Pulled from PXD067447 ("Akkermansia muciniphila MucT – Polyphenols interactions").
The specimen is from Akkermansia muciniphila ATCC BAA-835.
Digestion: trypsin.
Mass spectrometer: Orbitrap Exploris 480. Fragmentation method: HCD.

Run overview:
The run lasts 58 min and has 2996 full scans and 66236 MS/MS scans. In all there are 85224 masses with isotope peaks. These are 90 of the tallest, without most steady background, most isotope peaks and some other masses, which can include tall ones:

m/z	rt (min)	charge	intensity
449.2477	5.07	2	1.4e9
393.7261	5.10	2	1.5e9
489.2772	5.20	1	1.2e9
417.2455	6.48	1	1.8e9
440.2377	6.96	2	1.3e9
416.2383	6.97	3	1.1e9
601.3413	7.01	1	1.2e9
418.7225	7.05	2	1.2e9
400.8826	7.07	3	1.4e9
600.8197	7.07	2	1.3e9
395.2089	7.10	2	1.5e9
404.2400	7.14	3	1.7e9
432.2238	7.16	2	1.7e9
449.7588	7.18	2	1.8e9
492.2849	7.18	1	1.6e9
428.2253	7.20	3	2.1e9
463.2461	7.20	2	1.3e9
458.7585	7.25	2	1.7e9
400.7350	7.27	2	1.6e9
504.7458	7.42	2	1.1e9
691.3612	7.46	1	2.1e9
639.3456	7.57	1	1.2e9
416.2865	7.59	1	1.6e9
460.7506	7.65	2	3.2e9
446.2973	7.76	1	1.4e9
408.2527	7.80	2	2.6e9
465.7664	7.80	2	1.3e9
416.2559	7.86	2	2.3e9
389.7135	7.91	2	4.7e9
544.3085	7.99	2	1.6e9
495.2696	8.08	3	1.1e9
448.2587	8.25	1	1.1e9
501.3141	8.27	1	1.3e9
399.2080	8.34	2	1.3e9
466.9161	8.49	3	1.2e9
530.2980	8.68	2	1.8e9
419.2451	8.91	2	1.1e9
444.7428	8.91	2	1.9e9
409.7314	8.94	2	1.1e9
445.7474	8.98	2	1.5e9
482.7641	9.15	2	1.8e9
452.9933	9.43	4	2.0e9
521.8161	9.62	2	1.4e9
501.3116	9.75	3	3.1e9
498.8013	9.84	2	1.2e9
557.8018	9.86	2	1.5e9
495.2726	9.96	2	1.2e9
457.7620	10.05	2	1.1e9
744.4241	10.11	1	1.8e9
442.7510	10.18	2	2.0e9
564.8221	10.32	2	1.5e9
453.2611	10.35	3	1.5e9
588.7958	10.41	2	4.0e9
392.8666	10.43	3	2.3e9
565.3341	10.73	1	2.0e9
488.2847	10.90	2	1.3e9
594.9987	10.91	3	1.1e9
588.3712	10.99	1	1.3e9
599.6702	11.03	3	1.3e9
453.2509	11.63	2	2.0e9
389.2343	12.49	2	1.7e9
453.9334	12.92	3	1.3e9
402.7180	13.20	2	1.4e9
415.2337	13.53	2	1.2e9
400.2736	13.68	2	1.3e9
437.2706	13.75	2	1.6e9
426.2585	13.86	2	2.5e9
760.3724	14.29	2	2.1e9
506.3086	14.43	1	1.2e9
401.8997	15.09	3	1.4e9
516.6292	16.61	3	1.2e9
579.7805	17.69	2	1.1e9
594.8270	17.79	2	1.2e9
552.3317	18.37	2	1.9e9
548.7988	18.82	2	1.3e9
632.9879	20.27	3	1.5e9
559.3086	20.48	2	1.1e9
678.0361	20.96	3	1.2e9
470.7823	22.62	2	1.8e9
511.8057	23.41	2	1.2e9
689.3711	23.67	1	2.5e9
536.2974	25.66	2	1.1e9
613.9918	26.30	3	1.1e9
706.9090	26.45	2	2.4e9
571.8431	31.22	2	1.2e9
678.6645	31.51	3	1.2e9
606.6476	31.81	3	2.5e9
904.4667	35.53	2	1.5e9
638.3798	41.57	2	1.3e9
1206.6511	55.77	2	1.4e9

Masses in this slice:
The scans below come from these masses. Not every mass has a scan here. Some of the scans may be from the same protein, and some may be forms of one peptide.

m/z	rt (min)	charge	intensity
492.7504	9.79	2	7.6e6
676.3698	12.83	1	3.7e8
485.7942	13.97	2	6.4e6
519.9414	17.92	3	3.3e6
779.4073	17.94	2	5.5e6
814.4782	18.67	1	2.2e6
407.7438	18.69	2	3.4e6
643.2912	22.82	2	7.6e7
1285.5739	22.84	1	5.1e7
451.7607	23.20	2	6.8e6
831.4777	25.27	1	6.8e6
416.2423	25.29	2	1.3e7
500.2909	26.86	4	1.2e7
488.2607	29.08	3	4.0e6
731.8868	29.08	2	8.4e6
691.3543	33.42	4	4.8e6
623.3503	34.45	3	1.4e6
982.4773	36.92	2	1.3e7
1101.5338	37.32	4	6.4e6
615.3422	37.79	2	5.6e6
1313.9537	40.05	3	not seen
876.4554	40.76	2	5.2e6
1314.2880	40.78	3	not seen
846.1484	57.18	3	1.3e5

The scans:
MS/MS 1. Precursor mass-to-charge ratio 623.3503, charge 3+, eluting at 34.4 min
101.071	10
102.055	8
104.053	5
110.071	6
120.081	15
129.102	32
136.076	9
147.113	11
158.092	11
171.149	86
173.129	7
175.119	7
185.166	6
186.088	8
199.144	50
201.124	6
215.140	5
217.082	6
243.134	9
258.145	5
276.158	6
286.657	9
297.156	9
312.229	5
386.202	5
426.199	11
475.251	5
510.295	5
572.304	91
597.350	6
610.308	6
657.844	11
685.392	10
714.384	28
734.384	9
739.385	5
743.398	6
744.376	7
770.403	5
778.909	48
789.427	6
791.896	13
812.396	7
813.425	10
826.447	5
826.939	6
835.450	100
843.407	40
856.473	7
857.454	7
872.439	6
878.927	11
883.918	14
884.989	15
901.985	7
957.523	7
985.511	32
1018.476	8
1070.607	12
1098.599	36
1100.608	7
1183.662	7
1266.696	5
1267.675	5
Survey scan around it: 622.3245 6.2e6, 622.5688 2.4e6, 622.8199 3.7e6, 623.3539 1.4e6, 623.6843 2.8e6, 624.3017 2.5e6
Labelled peaks:
m/z 835.450: y14++
m/z 572.304: y5+
m/z 171.149: a2+
m/z 199.144: b2+
m/z 778.909: y13++
m/z 129.102: y1-H2O+
m/z 714.384: y12++
m/z 884.989: y15++
m/z 426.199: int. PAQE
m/z 147.113: y1+
m/z 657.844: y11++
m/z 685.392: y6+
m/z 101.071: Q immonium
m/z 297.156: int. PAQ
m/z 286.657: y5++
m/z 243.134: int. LE
m/z 102.055: E immonium
m/z 1183.662: b10+
m/z 276.158: y2+
m/z 826.939: y14-NH3++
m/z 770.403: y13-NH3++
m/z 215.140: int. LE-CO
m/z 386.202: y3-H2O+
m/z 312.229: b3+
m/z 826.447: y14-H2O++
m/z 475.251: y4+
m/z 258.145: y2-H2O+
Candidates:
1) VVLEICRELQIPAQEK 99%

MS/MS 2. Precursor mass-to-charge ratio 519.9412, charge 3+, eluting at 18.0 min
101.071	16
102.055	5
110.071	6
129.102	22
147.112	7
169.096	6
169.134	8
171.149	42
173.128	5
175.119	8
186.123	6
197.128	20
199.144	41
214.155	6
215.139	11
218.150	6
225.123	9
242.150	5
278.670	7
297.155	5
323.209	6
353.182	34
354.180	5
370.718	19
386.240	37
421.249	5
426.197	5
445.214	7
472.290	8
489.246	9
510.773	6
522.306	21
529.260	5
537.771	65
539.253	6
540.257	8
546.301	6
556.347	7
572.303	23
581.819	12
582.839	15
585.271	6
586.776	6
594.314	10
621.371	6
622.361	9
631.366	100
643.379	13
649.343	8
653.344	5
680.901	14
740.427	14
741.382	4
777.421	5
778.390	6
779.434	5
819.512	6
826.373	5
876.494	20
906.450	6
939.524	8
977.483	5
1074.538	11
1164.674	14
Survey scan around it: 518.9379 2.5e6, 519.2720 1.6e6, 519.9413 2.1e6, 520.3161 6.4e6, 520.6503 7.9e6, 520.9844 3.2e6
Labelled peaks:
m/z 537.771: y9++
m/z 353.182: b3-H2O+
m/z 101.071: Q immonium
m/z 215.139: a2+
m/z 1074.538: y9+
m/z 594.314: y10++
m/z 225.123: b2-H2O+
m/z 489.246: y8++
m/z 175.119: y1+
m/z 649.343: y5+
m/z 445.214: y7-NH3++
m/z 778.390: y6+
m/z 906.450: y7+
m/z 510.773: b9-NH3++
m/z 529.260: y9-NH3++
m/z 102.055: a1+
m/z 426.197: int. PAQE
m/z 297.155: int. PAQ
m/z 977.483: y8+
Candidates:
1) ELQIPAQEKTMNR 99%
Probable second peptide in the scan: VVVPPKGAAPSAVPAAK [z=3] - y1+ 147.112, b2+ 199.144, y2+ 218.150, y4+ 386.240, y6+ 556.347, y7+ 643.379, y8+ 740.427, b9+ 819.512, y11+ 939.524, y13+ 1164.674

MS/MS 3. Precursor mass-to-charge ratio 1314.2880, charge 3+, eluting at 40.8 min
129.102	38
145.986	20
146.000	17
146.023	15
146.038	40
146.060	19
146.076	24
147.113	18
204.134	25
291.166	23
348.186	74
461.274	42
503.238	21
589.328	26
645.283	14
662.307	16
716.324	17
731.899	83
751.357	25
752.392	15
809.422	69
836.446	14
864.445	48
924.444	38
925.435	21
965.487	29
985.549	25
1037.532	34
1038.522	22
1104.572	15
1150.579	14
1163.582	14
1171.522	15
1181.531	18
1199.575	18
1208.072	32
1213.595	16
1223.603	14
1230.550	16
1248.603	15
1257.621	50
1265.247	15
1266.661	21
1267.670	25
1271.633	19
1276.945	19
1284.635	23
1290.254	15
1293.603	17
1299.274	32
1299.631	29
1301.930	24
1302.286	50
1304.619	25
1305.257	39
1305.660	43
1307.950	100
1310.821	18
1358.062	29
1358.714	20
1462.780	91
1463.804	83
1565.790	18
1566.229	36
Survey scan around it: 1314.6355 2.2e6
Labelled peaks:
m/z 1462.780: y14+
m/z 731.899: y14++
m/z 348.186: y4+
m/z 809.422: y8+
m/z 864.445: b7+
m/z 461.274: y5+
m/z 129.102: y1-H2O+
m/z 924.444: y9+
m/z 1037.532: y10+
m/z 965.487: b8+
m/z 589.328: y6+
m/z 1267.670: y12+ iso1
m/z 204.134: y2+
m/z 751.357: b6+
m/z 291.166: y3+
m/z 1038.522: y21-H2O++
m/z 503.238: b4+
m/z 1266.661: y12+
m/z 147.113: y1+
m/z 752.392: y7+
m/z 836.446: a7+
Candidates:
1) TMNRFTITCADECFLTGTAAECVPVTKLDGYQLGSGK 90%

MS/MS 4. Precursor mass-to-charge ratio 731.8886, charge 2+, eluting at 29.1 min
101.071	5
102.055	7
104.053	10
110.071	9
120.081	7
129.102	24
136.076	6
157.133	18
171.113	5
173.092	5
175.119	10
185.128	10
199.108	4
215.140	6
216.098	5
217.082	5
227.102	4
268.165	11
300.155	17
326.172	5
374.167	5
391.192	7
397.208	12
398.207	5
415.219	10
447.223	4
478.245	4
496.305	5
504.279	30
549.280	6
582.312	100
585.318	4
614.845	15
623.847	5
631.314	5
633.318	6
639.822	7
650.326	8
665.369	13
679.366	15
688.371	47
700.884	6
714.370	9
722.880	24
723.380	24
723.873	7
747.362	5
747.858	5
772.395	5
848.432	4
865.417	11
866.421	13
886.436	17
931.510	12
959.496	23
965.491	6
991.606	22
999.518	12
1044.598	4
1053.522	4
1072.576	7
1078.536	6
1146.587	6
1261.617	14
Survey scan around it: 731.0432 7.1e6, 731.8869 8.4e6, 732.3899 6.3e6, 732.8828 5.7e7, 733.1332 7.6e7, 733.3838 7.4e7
Labelled peaks:
m/z 582.312: y9++
m/z 504.279: y4+
m/z 723.380: precursor-NH3++
m/z 722.880: precursor-H2O++
m/z 959.496: b8+
m/z 157.133: a2+
m/z 300.155: b3+
m/z 886.436: y7-NH3+
m/z 679.366: b11++
m/z 614.845: b10++
m/z 1261.617: y10-NH3+
m/z 999.518: y8-NH3+
m/z 185.128: b2+
m/z 1072.576: b9+
m/z 120.081: F immonium
m/z 102.055: E immonium
m/z 639.822: y10++
m/z 391.192: y3+
m/z 1146.587: y9-NH3+
m/z 633.318: y5+
m/z 374.167: y3-NH3+
m/z 217.082: y2-H2O+
m/z 631.314: y10-NH3++
m/z 772.395: y6-NH3+
m/z 447.223: b4+
Candidates:
1) ALDFLNREIRES 99%

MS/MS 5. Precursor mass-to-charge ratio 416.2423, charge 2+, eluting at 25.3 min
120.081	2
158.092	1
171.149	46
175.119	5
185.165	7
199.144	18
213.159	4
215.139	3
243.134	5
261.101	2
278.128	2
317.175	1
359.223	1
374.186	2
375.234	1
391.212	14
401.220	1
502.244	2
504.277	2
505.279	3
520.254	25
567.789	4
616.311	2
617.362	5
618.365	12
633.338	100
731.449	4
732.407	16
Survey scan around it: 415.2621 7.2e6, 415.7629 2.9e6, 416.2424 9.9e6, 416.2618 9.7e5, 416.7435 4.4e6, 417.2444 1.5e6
Labelled peaks:
m/z 633.338: y5+
m/z 171.149: a2+
m/z 520.254: y4+
m/z 199.144: b2+
m/z 732.407: y6+
m/z 391.212: y3+
m/z 185.165: int. VL-CO
m/z 175.119: y1+
m/z 243.134: int. LE
m/z 213.159: int. VL
m/z 215.139: int. LE-CO
m/z 261.101: y2-NH3+
m/z 374.186: y3-NH3+
m/z 616.311: y5-NH3+
m/z 278.128: y2+
m/z 502.244: y4-H2O+
m/z 317.175: y5++
m/z 158.092: y1-NH3+
Candidates:
1) VVLEICR 99%

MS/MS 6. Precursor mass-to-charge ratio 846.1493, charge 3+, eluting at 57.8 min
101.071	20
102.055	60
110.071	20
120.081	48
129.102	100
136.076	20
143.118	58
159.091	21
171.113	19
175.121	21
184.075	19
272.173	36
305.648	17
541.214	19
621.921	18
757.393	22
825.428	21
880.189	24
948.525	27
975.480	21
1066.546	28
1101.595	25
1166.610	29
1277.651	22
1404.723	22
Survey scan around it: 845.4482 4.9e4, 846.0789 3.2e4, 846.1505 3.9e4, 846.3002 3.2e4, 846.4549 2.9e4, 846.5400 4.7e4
Labelled peaks: -
Candidates: unknown

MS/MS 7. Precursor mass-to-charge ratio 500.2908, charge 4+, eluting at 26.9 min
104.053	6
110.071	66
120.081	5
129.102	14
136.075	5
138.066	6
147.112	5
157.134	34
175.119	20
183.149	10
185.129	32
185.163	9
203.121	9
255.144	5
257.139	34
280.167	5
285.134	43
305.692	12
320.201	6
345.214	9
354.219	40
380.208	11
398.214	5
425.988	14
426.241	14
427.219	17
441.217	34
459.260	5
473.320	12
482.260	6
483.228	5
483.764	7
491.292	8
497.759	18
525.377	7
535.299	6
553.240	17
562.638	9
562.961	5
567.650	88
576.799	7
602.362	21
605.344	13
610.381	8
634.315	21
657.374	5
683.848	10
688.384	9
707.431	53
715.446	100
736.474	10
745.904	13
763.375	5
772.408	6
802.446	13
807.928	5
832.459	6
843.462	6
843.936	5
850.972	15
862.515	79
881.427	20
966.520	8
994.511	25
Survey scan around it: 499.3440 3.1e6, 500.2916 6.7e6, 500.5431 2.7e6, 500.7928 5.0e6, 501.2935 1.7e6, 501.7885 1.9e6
Labelled peaks:
m/z 567.650: y14+++
m/z 110.071: H immonium
m/z 707.431: y6+
m/z 354.219: y6++
m/z 157.134: a2+
m/z 185.129: b2+
m/z 175.119: y1+
m/z 850.972: y14++
m/z 426.241: y14++++ iso1
m/z 425.988: y14++++
m/z 745.904: y12++
m/z 605.344: y15+++
m/z 802.446: y13++
m/z 473.320: y4+
m/z 305.692: y5++
m/z 688.384: y11++
m/z 610.381: y5+
m/z 535.299: y13+++
m/z 120.081: F immonium
m/z 459.260: y11+++
Candidates:
1) ALIPLDDRFHIPHGLKR 80%
2) ALIPLDDRFHLPHGLKR 20%

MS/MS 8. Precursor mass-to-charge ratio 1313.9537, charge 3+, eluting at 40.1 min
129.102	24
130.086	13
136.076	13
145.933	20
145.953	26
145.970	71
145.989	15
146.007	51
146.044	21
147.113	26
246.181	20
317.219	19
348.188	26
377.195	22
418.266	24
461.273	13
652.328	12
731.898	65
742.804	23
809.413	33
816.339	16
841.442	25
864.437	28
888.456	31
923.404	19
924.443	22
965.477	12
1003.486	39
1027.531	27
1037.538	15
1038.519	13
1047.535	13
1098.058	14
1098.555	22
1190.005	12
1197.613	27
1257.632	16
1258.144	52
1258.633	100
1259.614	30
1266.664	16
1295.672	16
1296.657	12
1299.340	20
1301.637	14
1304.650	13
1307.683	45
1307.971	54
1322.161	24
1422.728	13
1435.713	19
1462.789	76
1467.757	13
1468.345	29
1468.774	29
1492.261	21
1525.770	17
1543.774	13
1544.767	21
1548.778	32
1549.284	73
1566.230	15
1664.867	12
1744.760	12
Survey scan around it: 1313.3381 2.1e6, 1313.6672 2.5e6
Labelled peaks:
m/z 1462.789: y14+
m/z 731.898: y14++
m/z 809.413: y8+
m/z 888.456: y17-H2O++
m/z 348.188: y4+
m/z 147.113: y1+
m/z 129.102: y1-H2O+
m/z 1098.555: y22++ iso1
m/z 924.443: y9+
m/z 1266.664: y12+
m/z 1566.230: b29++
m/z 1037.538: y10+
m/z 1098.058: y22++
m/z 461.273: y5+
m/z 136.076: Y immonium
m/z 1047.535: y21++
m/z 1038.519: y21-H2O++
m/z 130.086: y1-NH3+
m/z 1190.005: b22++
m/z 1664.867: y16+
Candidates:
1) TM[+15.9949]N[-17.0265]RFTITCADECFLTGTAAECVPVTKLDGYQLGSGK 30%
2) none of these 70%

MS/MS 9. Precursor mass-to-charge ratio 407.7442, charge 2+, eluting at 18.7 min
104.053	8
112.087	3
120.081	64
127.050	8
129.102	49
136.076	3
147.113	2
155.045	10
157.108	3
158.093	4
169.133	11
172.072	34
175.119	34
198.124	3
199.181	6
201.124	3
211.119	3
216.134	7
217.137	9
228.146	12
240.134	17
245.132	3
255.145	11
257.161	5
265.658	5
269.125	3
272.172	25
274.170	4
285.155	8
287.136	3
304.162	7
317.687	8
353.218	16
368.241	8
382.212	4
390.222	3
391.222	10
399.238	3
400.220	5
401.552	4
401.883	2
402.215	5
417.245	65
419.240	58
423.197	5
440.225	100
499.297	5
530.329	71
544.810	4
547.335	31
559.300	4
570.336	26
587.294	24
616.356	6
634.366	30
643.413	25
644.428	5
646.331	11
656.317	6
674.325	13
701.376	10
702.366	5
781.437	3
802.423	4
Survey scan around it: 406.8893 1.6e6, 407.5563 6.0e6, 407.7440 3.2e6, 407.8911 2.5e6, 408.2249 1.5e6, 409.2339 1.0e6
Labelled peaks:
m/z 530.329: y4+
m/z 417.245: y3+
m/z 175.119: y1+
m/z 172.072: b2+
m/z 643.413: y5+
m/z 155.045: b2-NH3+
m/z 285.155: b3+
m/z 304.162: y2+
m/z 257.161: a3+
m/z 400.220: y3-NH3+
m/z 158.093: y1-NH3+
m/z 399.238: y3-H2O+
m/z 112.087: R-NH3 immonium
m/z 287.136: y2-NH3+
m/z 157.108: y1-H2O+
Candidates:
1) GNIILER 99%
Probable second peptide in the scan: RAPDFSKFPR [z=3] - b2+ 228.146, y2+ 272.172, y3+ 419.240, b4+ 440.225, y4+ 547.335, b5+ 587.294, y5+ 634.366, b6+ 674.325, y6+ 781.437, b7+ 802.423

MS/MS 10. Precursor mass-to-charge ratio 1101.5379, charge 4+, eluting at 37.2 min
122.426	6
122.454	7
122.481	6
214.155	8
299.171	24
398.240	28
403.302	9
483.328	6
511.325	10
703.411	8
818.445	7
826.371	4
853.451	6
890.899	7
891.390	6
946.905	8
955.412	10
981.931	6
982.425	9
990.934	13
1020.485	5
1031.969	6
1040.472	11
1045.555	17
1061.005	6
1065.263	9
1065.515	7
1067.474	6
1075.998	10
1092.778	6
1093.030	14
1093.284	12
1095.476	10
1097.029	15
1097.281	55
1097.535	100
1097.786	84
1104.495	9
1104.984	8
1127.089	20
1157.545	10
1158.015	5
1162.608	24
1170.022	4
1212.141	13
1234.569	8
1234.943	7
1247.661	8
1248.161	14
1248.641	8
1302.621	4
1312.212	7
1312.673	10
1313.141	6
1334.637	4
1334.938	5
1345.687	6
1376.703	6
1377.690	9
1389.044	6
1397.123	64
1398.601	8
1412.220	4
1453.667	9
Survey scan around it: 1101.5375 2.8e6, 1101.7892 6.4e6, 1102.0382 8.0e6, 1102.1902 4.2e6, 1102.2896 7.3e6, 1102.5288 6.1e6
Labelled peaks: -
Candidates: none found

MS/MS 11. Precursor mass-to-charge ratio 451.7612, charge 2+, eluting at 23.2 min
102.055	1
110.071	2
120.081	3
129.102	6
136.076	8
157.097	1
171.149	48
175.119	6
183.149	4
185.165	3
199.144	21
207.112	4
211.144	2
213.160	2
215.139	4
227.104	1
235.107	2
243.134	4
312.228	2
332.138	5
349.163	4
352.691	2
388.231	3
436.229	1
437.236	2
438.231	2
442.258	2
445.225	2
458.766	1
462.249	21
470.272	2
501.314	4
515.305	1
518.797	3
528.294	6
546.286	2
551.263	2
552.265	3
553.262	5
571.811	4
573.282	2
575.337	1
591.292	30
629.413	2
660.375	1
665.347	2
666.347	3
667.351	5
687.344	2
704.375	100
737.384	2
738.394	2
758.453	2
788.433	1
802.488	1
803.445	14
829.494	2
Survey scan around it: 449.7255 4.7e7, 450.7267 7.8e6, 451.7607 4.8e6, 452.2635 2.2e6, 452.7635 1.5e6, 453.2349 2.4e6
Against scan 5, this peptide measures about 71.04 Da heavier. Shared peaks include scan 5's b2+ and y1+. Shifted by that mass, divided by the ion's charge: scan 5's y2+ to 349.163, y3+ to 462.249, y4+ to 591.292, y5+ to 704.375, y5++ to 352.691.
Labelled peaks:
m/z 704.375: y5+
m/z 171.149: a2+
m/z 591.292: y4+
m/z 199.144: b2+
m/z 462.249: y3+
m/z 803.445: y6+
m/z 175.119: y1+
m/z 332.138: y2-NH3+
m/z 243.134: int. LE
m/z 349.163: y2+
m/z 215.139: int. LE-CO
m/z 185.165: int. VL-CO
m/z 573.282: y4-H2O+
m/z 445.225: y3-NH3+
m/z 213.160: int. VL
m/z 352.691: y5++
m/z 687.344: y5-NH3+
m/z 312.228: b3+
m/z 102.055: E immonium
Candidates:
1) VVLEIC[+71.0371]R 90%

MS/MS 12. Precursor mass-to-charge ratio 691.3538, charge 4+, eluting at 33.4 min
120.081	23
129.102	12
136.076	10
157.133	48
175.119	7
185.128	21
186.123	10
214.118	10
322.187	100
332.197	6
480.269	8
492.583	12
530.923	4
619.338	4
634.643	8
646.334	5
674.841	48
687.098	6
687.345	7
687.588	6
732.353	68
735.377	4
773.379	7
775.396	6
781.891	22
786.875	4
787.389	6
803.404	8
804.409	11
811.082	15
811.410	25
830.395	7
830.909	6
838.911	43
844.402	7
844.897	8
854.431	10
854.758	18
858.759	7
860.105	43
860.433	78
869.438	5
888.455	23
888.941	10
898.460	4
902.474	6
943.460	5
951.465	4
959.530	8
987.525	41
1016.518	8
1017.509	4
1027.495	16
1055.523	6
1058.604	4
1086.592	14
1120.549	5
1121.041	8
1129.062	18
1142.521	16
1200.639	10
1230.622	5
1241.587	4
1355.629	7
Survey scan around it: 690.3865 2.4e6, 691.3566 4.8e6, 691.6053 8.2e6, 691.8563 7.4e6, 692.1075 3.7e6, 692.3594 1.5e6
Labelled peaks:
m/z 322.187: y2+
m/z 860.433: y22+++ iso1
m/z 732.353: y12++
m/z 157.133: a2+
m/z 674.841: y11++
m/z 838.911: y14++
m/z 860.105: y22+++
m/z 987.525: b9+
m/z 811.410: y21+++ iso1
m/z 888.455: b8+
m/z 120.081: F immonium
m/z 781.891: y13++
m/z 185.128: b2+
m/z 811.082: y21+++
m/z 1086.592: b10+
m/z 136.076: Y immonium
m/z 186.123: int. VN-CO
m/z 1200.639: b11+
m/z 214.118: int. VN
m/z 959.530: a9+
m/z 773.379: y20+++
m/z 175.119: y1+
m/z 687.345: precursor-NH3++++ iso1
m/z 830.395: y14-NH3++
m/z 332.197: b3+
m/z 687.098: precursor-NH3++++
m/z 646.334: y10++
m/z 1058.604: a10+
Candidates:
1) ALFLDRDGVVNVDGGYVHRIEDFR 99%

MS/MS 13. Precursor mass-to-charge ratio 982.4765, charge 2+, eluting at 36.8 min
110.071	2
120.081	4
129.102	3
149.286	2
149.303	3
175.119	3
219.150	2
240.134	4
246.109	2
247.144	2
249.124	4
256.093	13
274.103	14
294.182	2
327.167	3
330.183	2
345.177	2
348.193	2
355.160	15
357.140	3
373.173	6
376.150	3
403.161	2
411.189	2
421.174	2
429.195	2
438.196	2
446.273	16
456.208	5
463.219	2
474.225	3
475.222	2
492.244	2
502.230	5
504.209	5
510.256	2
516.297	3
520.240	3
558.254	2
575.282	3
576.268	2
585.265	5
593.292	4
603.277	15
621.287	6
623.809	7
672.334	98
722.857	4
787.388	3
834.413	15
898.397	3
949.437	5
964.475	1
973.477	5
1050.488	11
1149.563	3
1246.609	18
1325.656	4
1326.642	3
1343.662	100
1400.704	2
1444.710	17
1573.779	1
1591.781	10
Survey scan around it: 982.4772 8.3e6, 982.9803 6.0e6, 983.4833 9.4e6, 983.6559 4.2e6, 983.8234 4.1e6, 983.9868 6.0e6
Labelled peaks:
m/z 1343.662: y13+
m/z 672.334: y13++
m/z 1246.609: y12+
m/z 1444.710: y14+
m/z 446.273: y4+
m/z 834.413: y8+
m/z 355.160: b4-H2O+
m/z 603.277: b6-H2O+
m/z 274.103: b3+
m/z 256.093: b3-H2O+
m/z 1050.488: y10+
m/z 1591.781: y15+
m/z 623.809: y12++
m/z 621.287: b6+
m/z 373.173: b4+
m/z 973.477: precursor-H2O++
m/z 502.230: b5-H2O+
m/z 949.437: y9+
m/z 1325.656: y13-H2O+
m/z 120.081: F immonium
m/z 722.857: y14++
m/z 593.292: a6+
m/z 249.124: int. FT
m/z 520.240: b5+
m/z 1149.563: y11+
m/z 575.282: y11++
m/z 1326.642: y13-NH3+
m/z 787.388: y15-H2O++
m/z 175.119: y1+
m/z 294.182: int. PPV
m/z 492.244: a5+
m/z 475.222: y9++
m/z 247.144: int. VF
m/z 246.109: a3+
m/z 348.193: int. TVF
m/z 330.183: int. TVF-H2O
m/z 510.256: int. PPVTD
m/z 345.177: a4+
m/z 219.150: int. VF-CO
m/z 1573.779: y15-H2O+
Candidates:
1) DGTVFTPPVTDGCLDGITR 99%

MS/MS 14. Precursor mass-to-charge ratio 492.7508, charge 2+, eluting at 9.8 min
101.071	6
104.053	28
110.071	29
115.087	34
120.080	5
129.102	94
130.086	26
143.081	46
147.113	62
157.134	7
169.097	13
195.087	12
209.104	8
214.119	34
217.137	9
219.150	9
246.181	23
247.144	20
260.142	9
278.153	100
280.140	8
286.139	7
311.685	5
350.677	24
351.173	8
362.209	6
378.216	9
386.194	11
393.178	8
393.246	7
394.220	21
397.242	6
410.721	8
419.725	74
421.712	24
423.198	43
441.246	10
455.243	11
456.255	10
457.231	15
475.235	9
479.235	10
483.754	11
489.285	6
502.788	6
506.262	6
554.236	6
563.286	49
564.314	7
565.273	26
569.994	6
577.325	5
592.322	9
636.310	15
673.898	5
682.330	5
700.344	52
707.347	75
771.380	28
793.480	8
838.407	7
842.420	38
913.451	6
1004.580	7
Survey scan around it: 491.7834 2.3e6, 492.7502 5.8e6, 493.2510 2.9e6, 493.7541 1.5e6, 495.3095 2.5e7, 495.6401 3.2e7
Labelled peaks:
m/z 278.153: y2+
m/z 129.102: y1-H2O+
m/z 707.347: b8+
m/z 147.113: y1+
m/z 700.344: y6+
m/z 563.286: y5+
m/z 143.081: b2+
m/z 423.198: int. HGLD
m/z 842.420: y8+
m/z 214.119: b3+
m/z 115.087: a2+
m/z 110.071: H immonium
m/z 771.380: y7+
m/z 104.053: M immonium
m/z 130.086: y1-NH3+
m/z 421.712: y8++
m/z 350.677: y6++
m/z 457.231: y9++
m/z 195.087: int. HG
m/z 386.194: y7++
m/z 479.235: b6+
m/z 592.322: b7+
m/z 260.142: y2-H2O+
m/z 209.104: int. AH
m/z 393.178: y3+
m/z 280.140: int. AAH
m/z 286.139: int. GLD
m/z 913.451: y9+
m/z 506.262: y4+
m/z 682.330: y6-H2O+
Candidates:
1) AAAAHGLDMK 99%

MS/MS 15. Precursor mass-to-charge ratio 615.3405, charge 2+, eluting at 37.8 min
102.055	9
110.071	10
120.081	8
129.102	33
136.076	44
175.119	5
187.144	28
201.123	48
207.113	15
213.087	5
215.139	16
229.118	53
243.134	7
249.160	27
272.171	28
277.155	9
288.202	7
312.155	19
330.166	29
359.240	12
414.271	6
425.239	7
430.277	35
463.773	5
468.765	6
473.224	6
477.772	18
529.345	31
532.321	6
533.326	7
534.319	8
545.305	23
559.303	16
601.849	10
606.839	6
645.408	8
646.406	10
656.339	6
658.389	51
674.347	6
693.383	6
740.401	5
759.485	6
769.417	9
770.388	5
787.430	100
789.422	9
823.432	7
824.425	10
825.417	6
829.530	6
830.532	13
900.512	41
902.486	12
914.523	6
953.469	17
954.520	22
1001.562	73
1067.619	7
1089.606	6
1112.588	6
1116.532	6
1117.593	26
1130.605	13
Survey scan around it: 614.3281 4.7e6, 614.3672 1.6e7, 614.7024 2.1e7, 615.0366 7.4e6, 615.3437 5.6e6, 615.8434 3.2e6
Labelled peaks:
m/z 787.430: y7+
m/z 1001.562: y9+
m/z 229.118: b2+
m/z 658.389: y6+
m/z 201.123: a2+
m/z 900.512: y8+
m/z 430.277: y4+
m/z 529.345: y5+
m/z 330.166: b3+
m/z 187.144: int. TL-CO
m/z 312.155: b3-H2O+
m/z 215.139: int. TL
m/z 1130.605: y10+
m/z 359.240: y3+
m/z 769.417: y7-H2O+
m/z 102.055: E immonium
m/z 425.239: b4-H2O+
m/z 288.202: y2+
m/z 243.134: int. LE
m/z 1112.588: y10-H2O+
m/z 473.224: int. ETLE
Candidates:
1) VETLEEVAARL 99%

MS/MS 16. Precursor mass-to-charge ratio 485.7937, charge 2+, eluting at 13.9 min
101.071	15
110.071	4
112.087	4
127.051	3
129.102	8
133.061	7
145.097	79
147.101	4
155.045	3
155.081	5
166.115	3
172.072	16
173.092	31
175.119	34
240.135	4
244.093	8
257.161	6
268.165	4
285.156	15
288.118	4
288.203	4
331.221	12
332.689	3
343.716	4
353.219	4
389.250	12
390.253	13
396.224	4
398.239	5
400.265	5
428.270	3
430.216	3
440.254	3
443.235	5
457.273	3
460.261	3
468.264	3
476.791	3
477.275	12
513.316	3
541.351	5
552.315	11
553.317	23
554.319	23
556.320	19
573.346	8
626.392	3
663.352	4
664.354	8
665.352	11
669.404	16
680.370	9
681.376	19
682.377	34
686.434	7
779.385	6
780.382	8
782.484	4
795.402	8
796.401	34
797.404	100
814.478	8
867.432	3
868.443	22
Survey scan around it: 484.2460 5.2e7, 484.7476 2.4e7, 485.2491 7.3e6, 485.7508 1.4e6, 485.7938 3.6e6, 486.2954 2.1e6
Relative to scan 9, this peptide measures about 156.10 Da heavier. Shared peaks include that scan's b2+, b3+ and y1+. Moved by the same mass: scan 9's y2+ to 460.261 (y3+ here), y3+ to 573.346 (y4+ here), y4+ to 686.434 (y5+ here).
Labelled peaks:
m/z 175.119: y1+
m/z 556.320: y4-NH3+
m/z 669.404: y5-NH3+
m/z 172.072: b2+
m/z 285.156: b3+
m/z 331.221: y2+
m/z 477.275: precursor-NH3++
m/z 573.346: y4+
m/z 686.434: y5+
m/z 257.161: a3+
m/z 400.265: y6++
m/z 443.235: y3-NH3+
m/z 398.239: b4+
m/z 112.087: R-NH3 immonium
m/z 782.484: y6-NH3+
m/z 343.716: y5++
m/z 155.045: b2-NH3+
m/z 476.791: precursor-H2O++
m/z 460.261: y3+
Candidates:
1) GNIILERR 99%
Probable second peptide in the scan: TADQYTIR [z=2] - b2+ 173.092, b3+ 288.118, y2+ 288.203, y3+ 389.250, y4+ 552.315, y5+ 680.370, y6+ 795.402

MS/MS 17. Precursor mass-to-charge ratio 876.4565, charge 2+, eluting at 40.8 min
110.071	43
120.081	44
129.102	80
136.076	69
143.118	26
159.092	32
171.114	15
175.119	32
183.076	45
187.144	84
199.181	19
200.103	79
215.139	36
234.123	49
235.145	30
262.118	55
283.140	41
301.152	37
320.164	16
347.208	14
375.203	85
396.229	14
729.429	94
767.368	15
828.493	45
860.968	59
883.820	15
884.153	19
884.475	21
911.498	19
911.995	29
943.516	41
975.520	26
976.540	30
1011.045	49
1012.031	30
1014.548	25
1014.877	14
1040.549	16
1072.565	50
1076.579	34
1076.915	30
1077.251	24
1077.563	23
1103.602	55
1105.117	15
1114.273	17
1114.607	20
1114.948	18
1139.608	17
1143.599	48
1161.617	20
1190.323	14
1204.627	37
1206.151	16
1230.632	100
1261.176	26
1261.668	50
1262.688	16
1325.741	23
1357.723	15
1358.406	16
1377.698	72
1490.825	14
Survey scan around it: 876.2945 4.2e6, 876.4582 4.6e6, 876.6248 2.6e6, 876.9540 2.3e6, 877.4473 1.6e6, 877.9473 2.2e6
Labelled peaks:
m/z 1230.632: y12+
m/z 729.429: y7+
m/z 375.203: b3+
m/z 1377.698: y13+
m/z 262.118: b2+
m/z 1072.565: y10+
m/z 234.123: a2+
m/z 1143.599: y11+
m/z 828.493: y8+
m/z 120.081: F immonium
m/z 943.516: y9+
m/z 175.119: y1+
Candidates:
1) NFLFSAEDVPTLATAR 99%

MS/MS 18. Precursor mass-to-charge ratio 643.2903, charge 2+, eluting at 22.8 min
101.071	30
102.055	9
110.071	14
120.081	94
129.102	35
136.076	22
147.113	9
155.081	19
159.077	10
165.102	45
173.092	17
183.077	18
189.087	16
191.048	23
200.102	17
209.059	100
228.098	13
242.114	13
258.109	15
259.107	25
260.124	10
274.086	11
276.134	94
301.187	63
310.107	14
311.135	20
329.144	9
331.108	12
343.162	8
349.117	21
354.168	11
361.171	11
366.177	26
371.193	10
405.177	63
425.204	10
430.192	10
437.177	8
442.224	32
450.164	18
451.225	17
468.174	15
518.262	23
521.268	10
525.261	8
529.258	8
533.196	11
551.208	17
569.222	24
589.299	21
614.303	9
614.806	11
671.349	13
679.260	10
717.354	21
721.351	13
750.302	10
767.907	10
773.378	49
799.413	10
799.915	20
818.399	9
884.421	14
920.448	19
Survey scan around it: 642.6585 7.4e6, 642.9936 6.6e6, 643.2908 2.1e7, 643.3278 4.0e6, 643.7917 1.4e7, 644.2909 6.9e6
Labelled peaks:
m/z 209.059: y2+
m/z 120.081: F immonium
m/z 276.134: b2+
m/z 405.177: b3+
m/z 101.071: Q immonium
m/z 259.107: b2-NH3+
m/z 569.222: y6+
m/z 518.262: b4+
m/z 191.048: y2-H2O+
m/z 717.354: b6+
m/z 589.299: b5+
m/z 349.117: y4-H2O+
m/z 450.164: y5-H2O+
m/z 200.102: int. AQ
m/z 551.208: y6-H2O+
m/z 189.087: int. TS
m/z 258.109: int. QE
m/z 468.174: y5+
m/z 310.107: y3+
m/z 242.114: int. TTG-H2O
m/z 361.171: int. TTGT
m/z 159.077: int. TG
m/z 371.193: int. QEL
m/z 750.302: y8-H2O+
m/z 260.124: int. TTG
m/z 818.399: b7+
m/z 102.055: E immonium
Candidates:
1) FQELAQTTGTSC 99%
Probable second peptide in the scan: EAQGSLLTNKYAEGYPGK [z=3] - y1+ 147.113, y3+ 301.187, b3+ 329.144, y5+ 521.268, y7+ 721.351

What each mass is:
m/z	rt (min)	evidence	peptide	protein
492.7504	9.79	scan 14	AAAAHGLDMK	D,D-heptose 1,7-bisphosphate phosphatase (B2UND9)
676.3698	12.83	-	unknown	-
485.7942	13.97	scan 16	GNIILERR	Uncharacterized protein (B2UMB8)
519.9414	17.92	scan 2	ELQIPAQEKTMNR	ilvE
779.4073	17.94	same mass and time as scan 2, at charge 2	ELQIPAQEKTMNR	ilvE
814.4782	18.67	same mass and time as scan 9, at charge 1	GNIILER	Uncharacterized protein (B2UMB8)
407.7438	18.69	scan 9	GNIILER	Uncharacterized protein (B2UMB8)
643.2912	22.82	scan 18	FQELAQTTGTSC	ilvE
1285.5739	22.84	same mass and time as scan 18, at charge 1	FQELAQTTGTSC	ilvE
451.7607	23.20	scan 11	VVLEIC[+71.0371]R	ilvE
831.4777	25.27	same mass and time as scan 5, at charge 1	VVLEICR	ilvE
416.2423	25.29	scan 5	VVLEICR	ilvE
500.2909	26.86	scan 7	ALIPLDDRFHIPHGLKR (I or L uncertain)	aat
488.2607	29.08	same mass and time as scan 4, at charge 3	ALDFLNREIRES	Uncharacterized protein (B2UMB8)
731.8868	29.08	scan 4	ALDFLNREIRES	Uncharacterized protein (B2UMB8)
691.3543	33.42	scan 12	ALFLDRDGVVNVDGGYVHRIEDFR	D,D-heptose 1,7-bisphosphate phosphatase (B2UND9)
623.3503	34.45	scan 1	VVLEICRELQIPAQEK	ilvE
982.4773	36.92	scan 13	DGTVFTPPVTDGCLDGITR	ilvE
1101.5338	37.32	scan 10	unknown	-
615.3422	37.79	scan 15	VETLEEVAARL	D,D-heptose 1,7-bisphosphate phosphatase (B2UND9)
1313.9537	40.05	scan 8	TM[+15.9949]N[-17.0265]RFTITCADECFLTGTAAECVPVTKLDGYQLGSGK (only a guess)	ilvE, if the peptide is right
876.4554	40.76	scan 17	NFLFSAEDVPTLATAR	D,D-heptose 1,7-bisphosphate phosphatase (B2UND9)
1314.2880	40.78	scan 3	TMNRFTITCADECFLTGTAAECVPVTKLDGYQLGSGK	ilvE
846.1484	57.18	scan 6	unknown	-

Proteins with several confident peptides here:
- Scans 1, 2, 3, 5, 11, 13 and 18: 6 peptides of Branched-chain-amino-acid aminotransferase (ilvE, B2UQ25). These scans cover residues 193-211, 213-265 and 277-288 of its 288 residues. Scan 8 may belong here too.
- Scans 4, 9 and 16: 3 peptides of Uncharacterized protein (Amuc_0224, B2UMB8). These scans cover residues 173-180 and 182-193 of its 193 residues.
- Scans 12, 14, 15 and 17: 4 peptides of D,D-heptose 1,7-bisphosphate phosphatase (Amuc_0413, B2UND9). These scans cover residues 5-28, 110-119 and 142-168 of its 168 residues.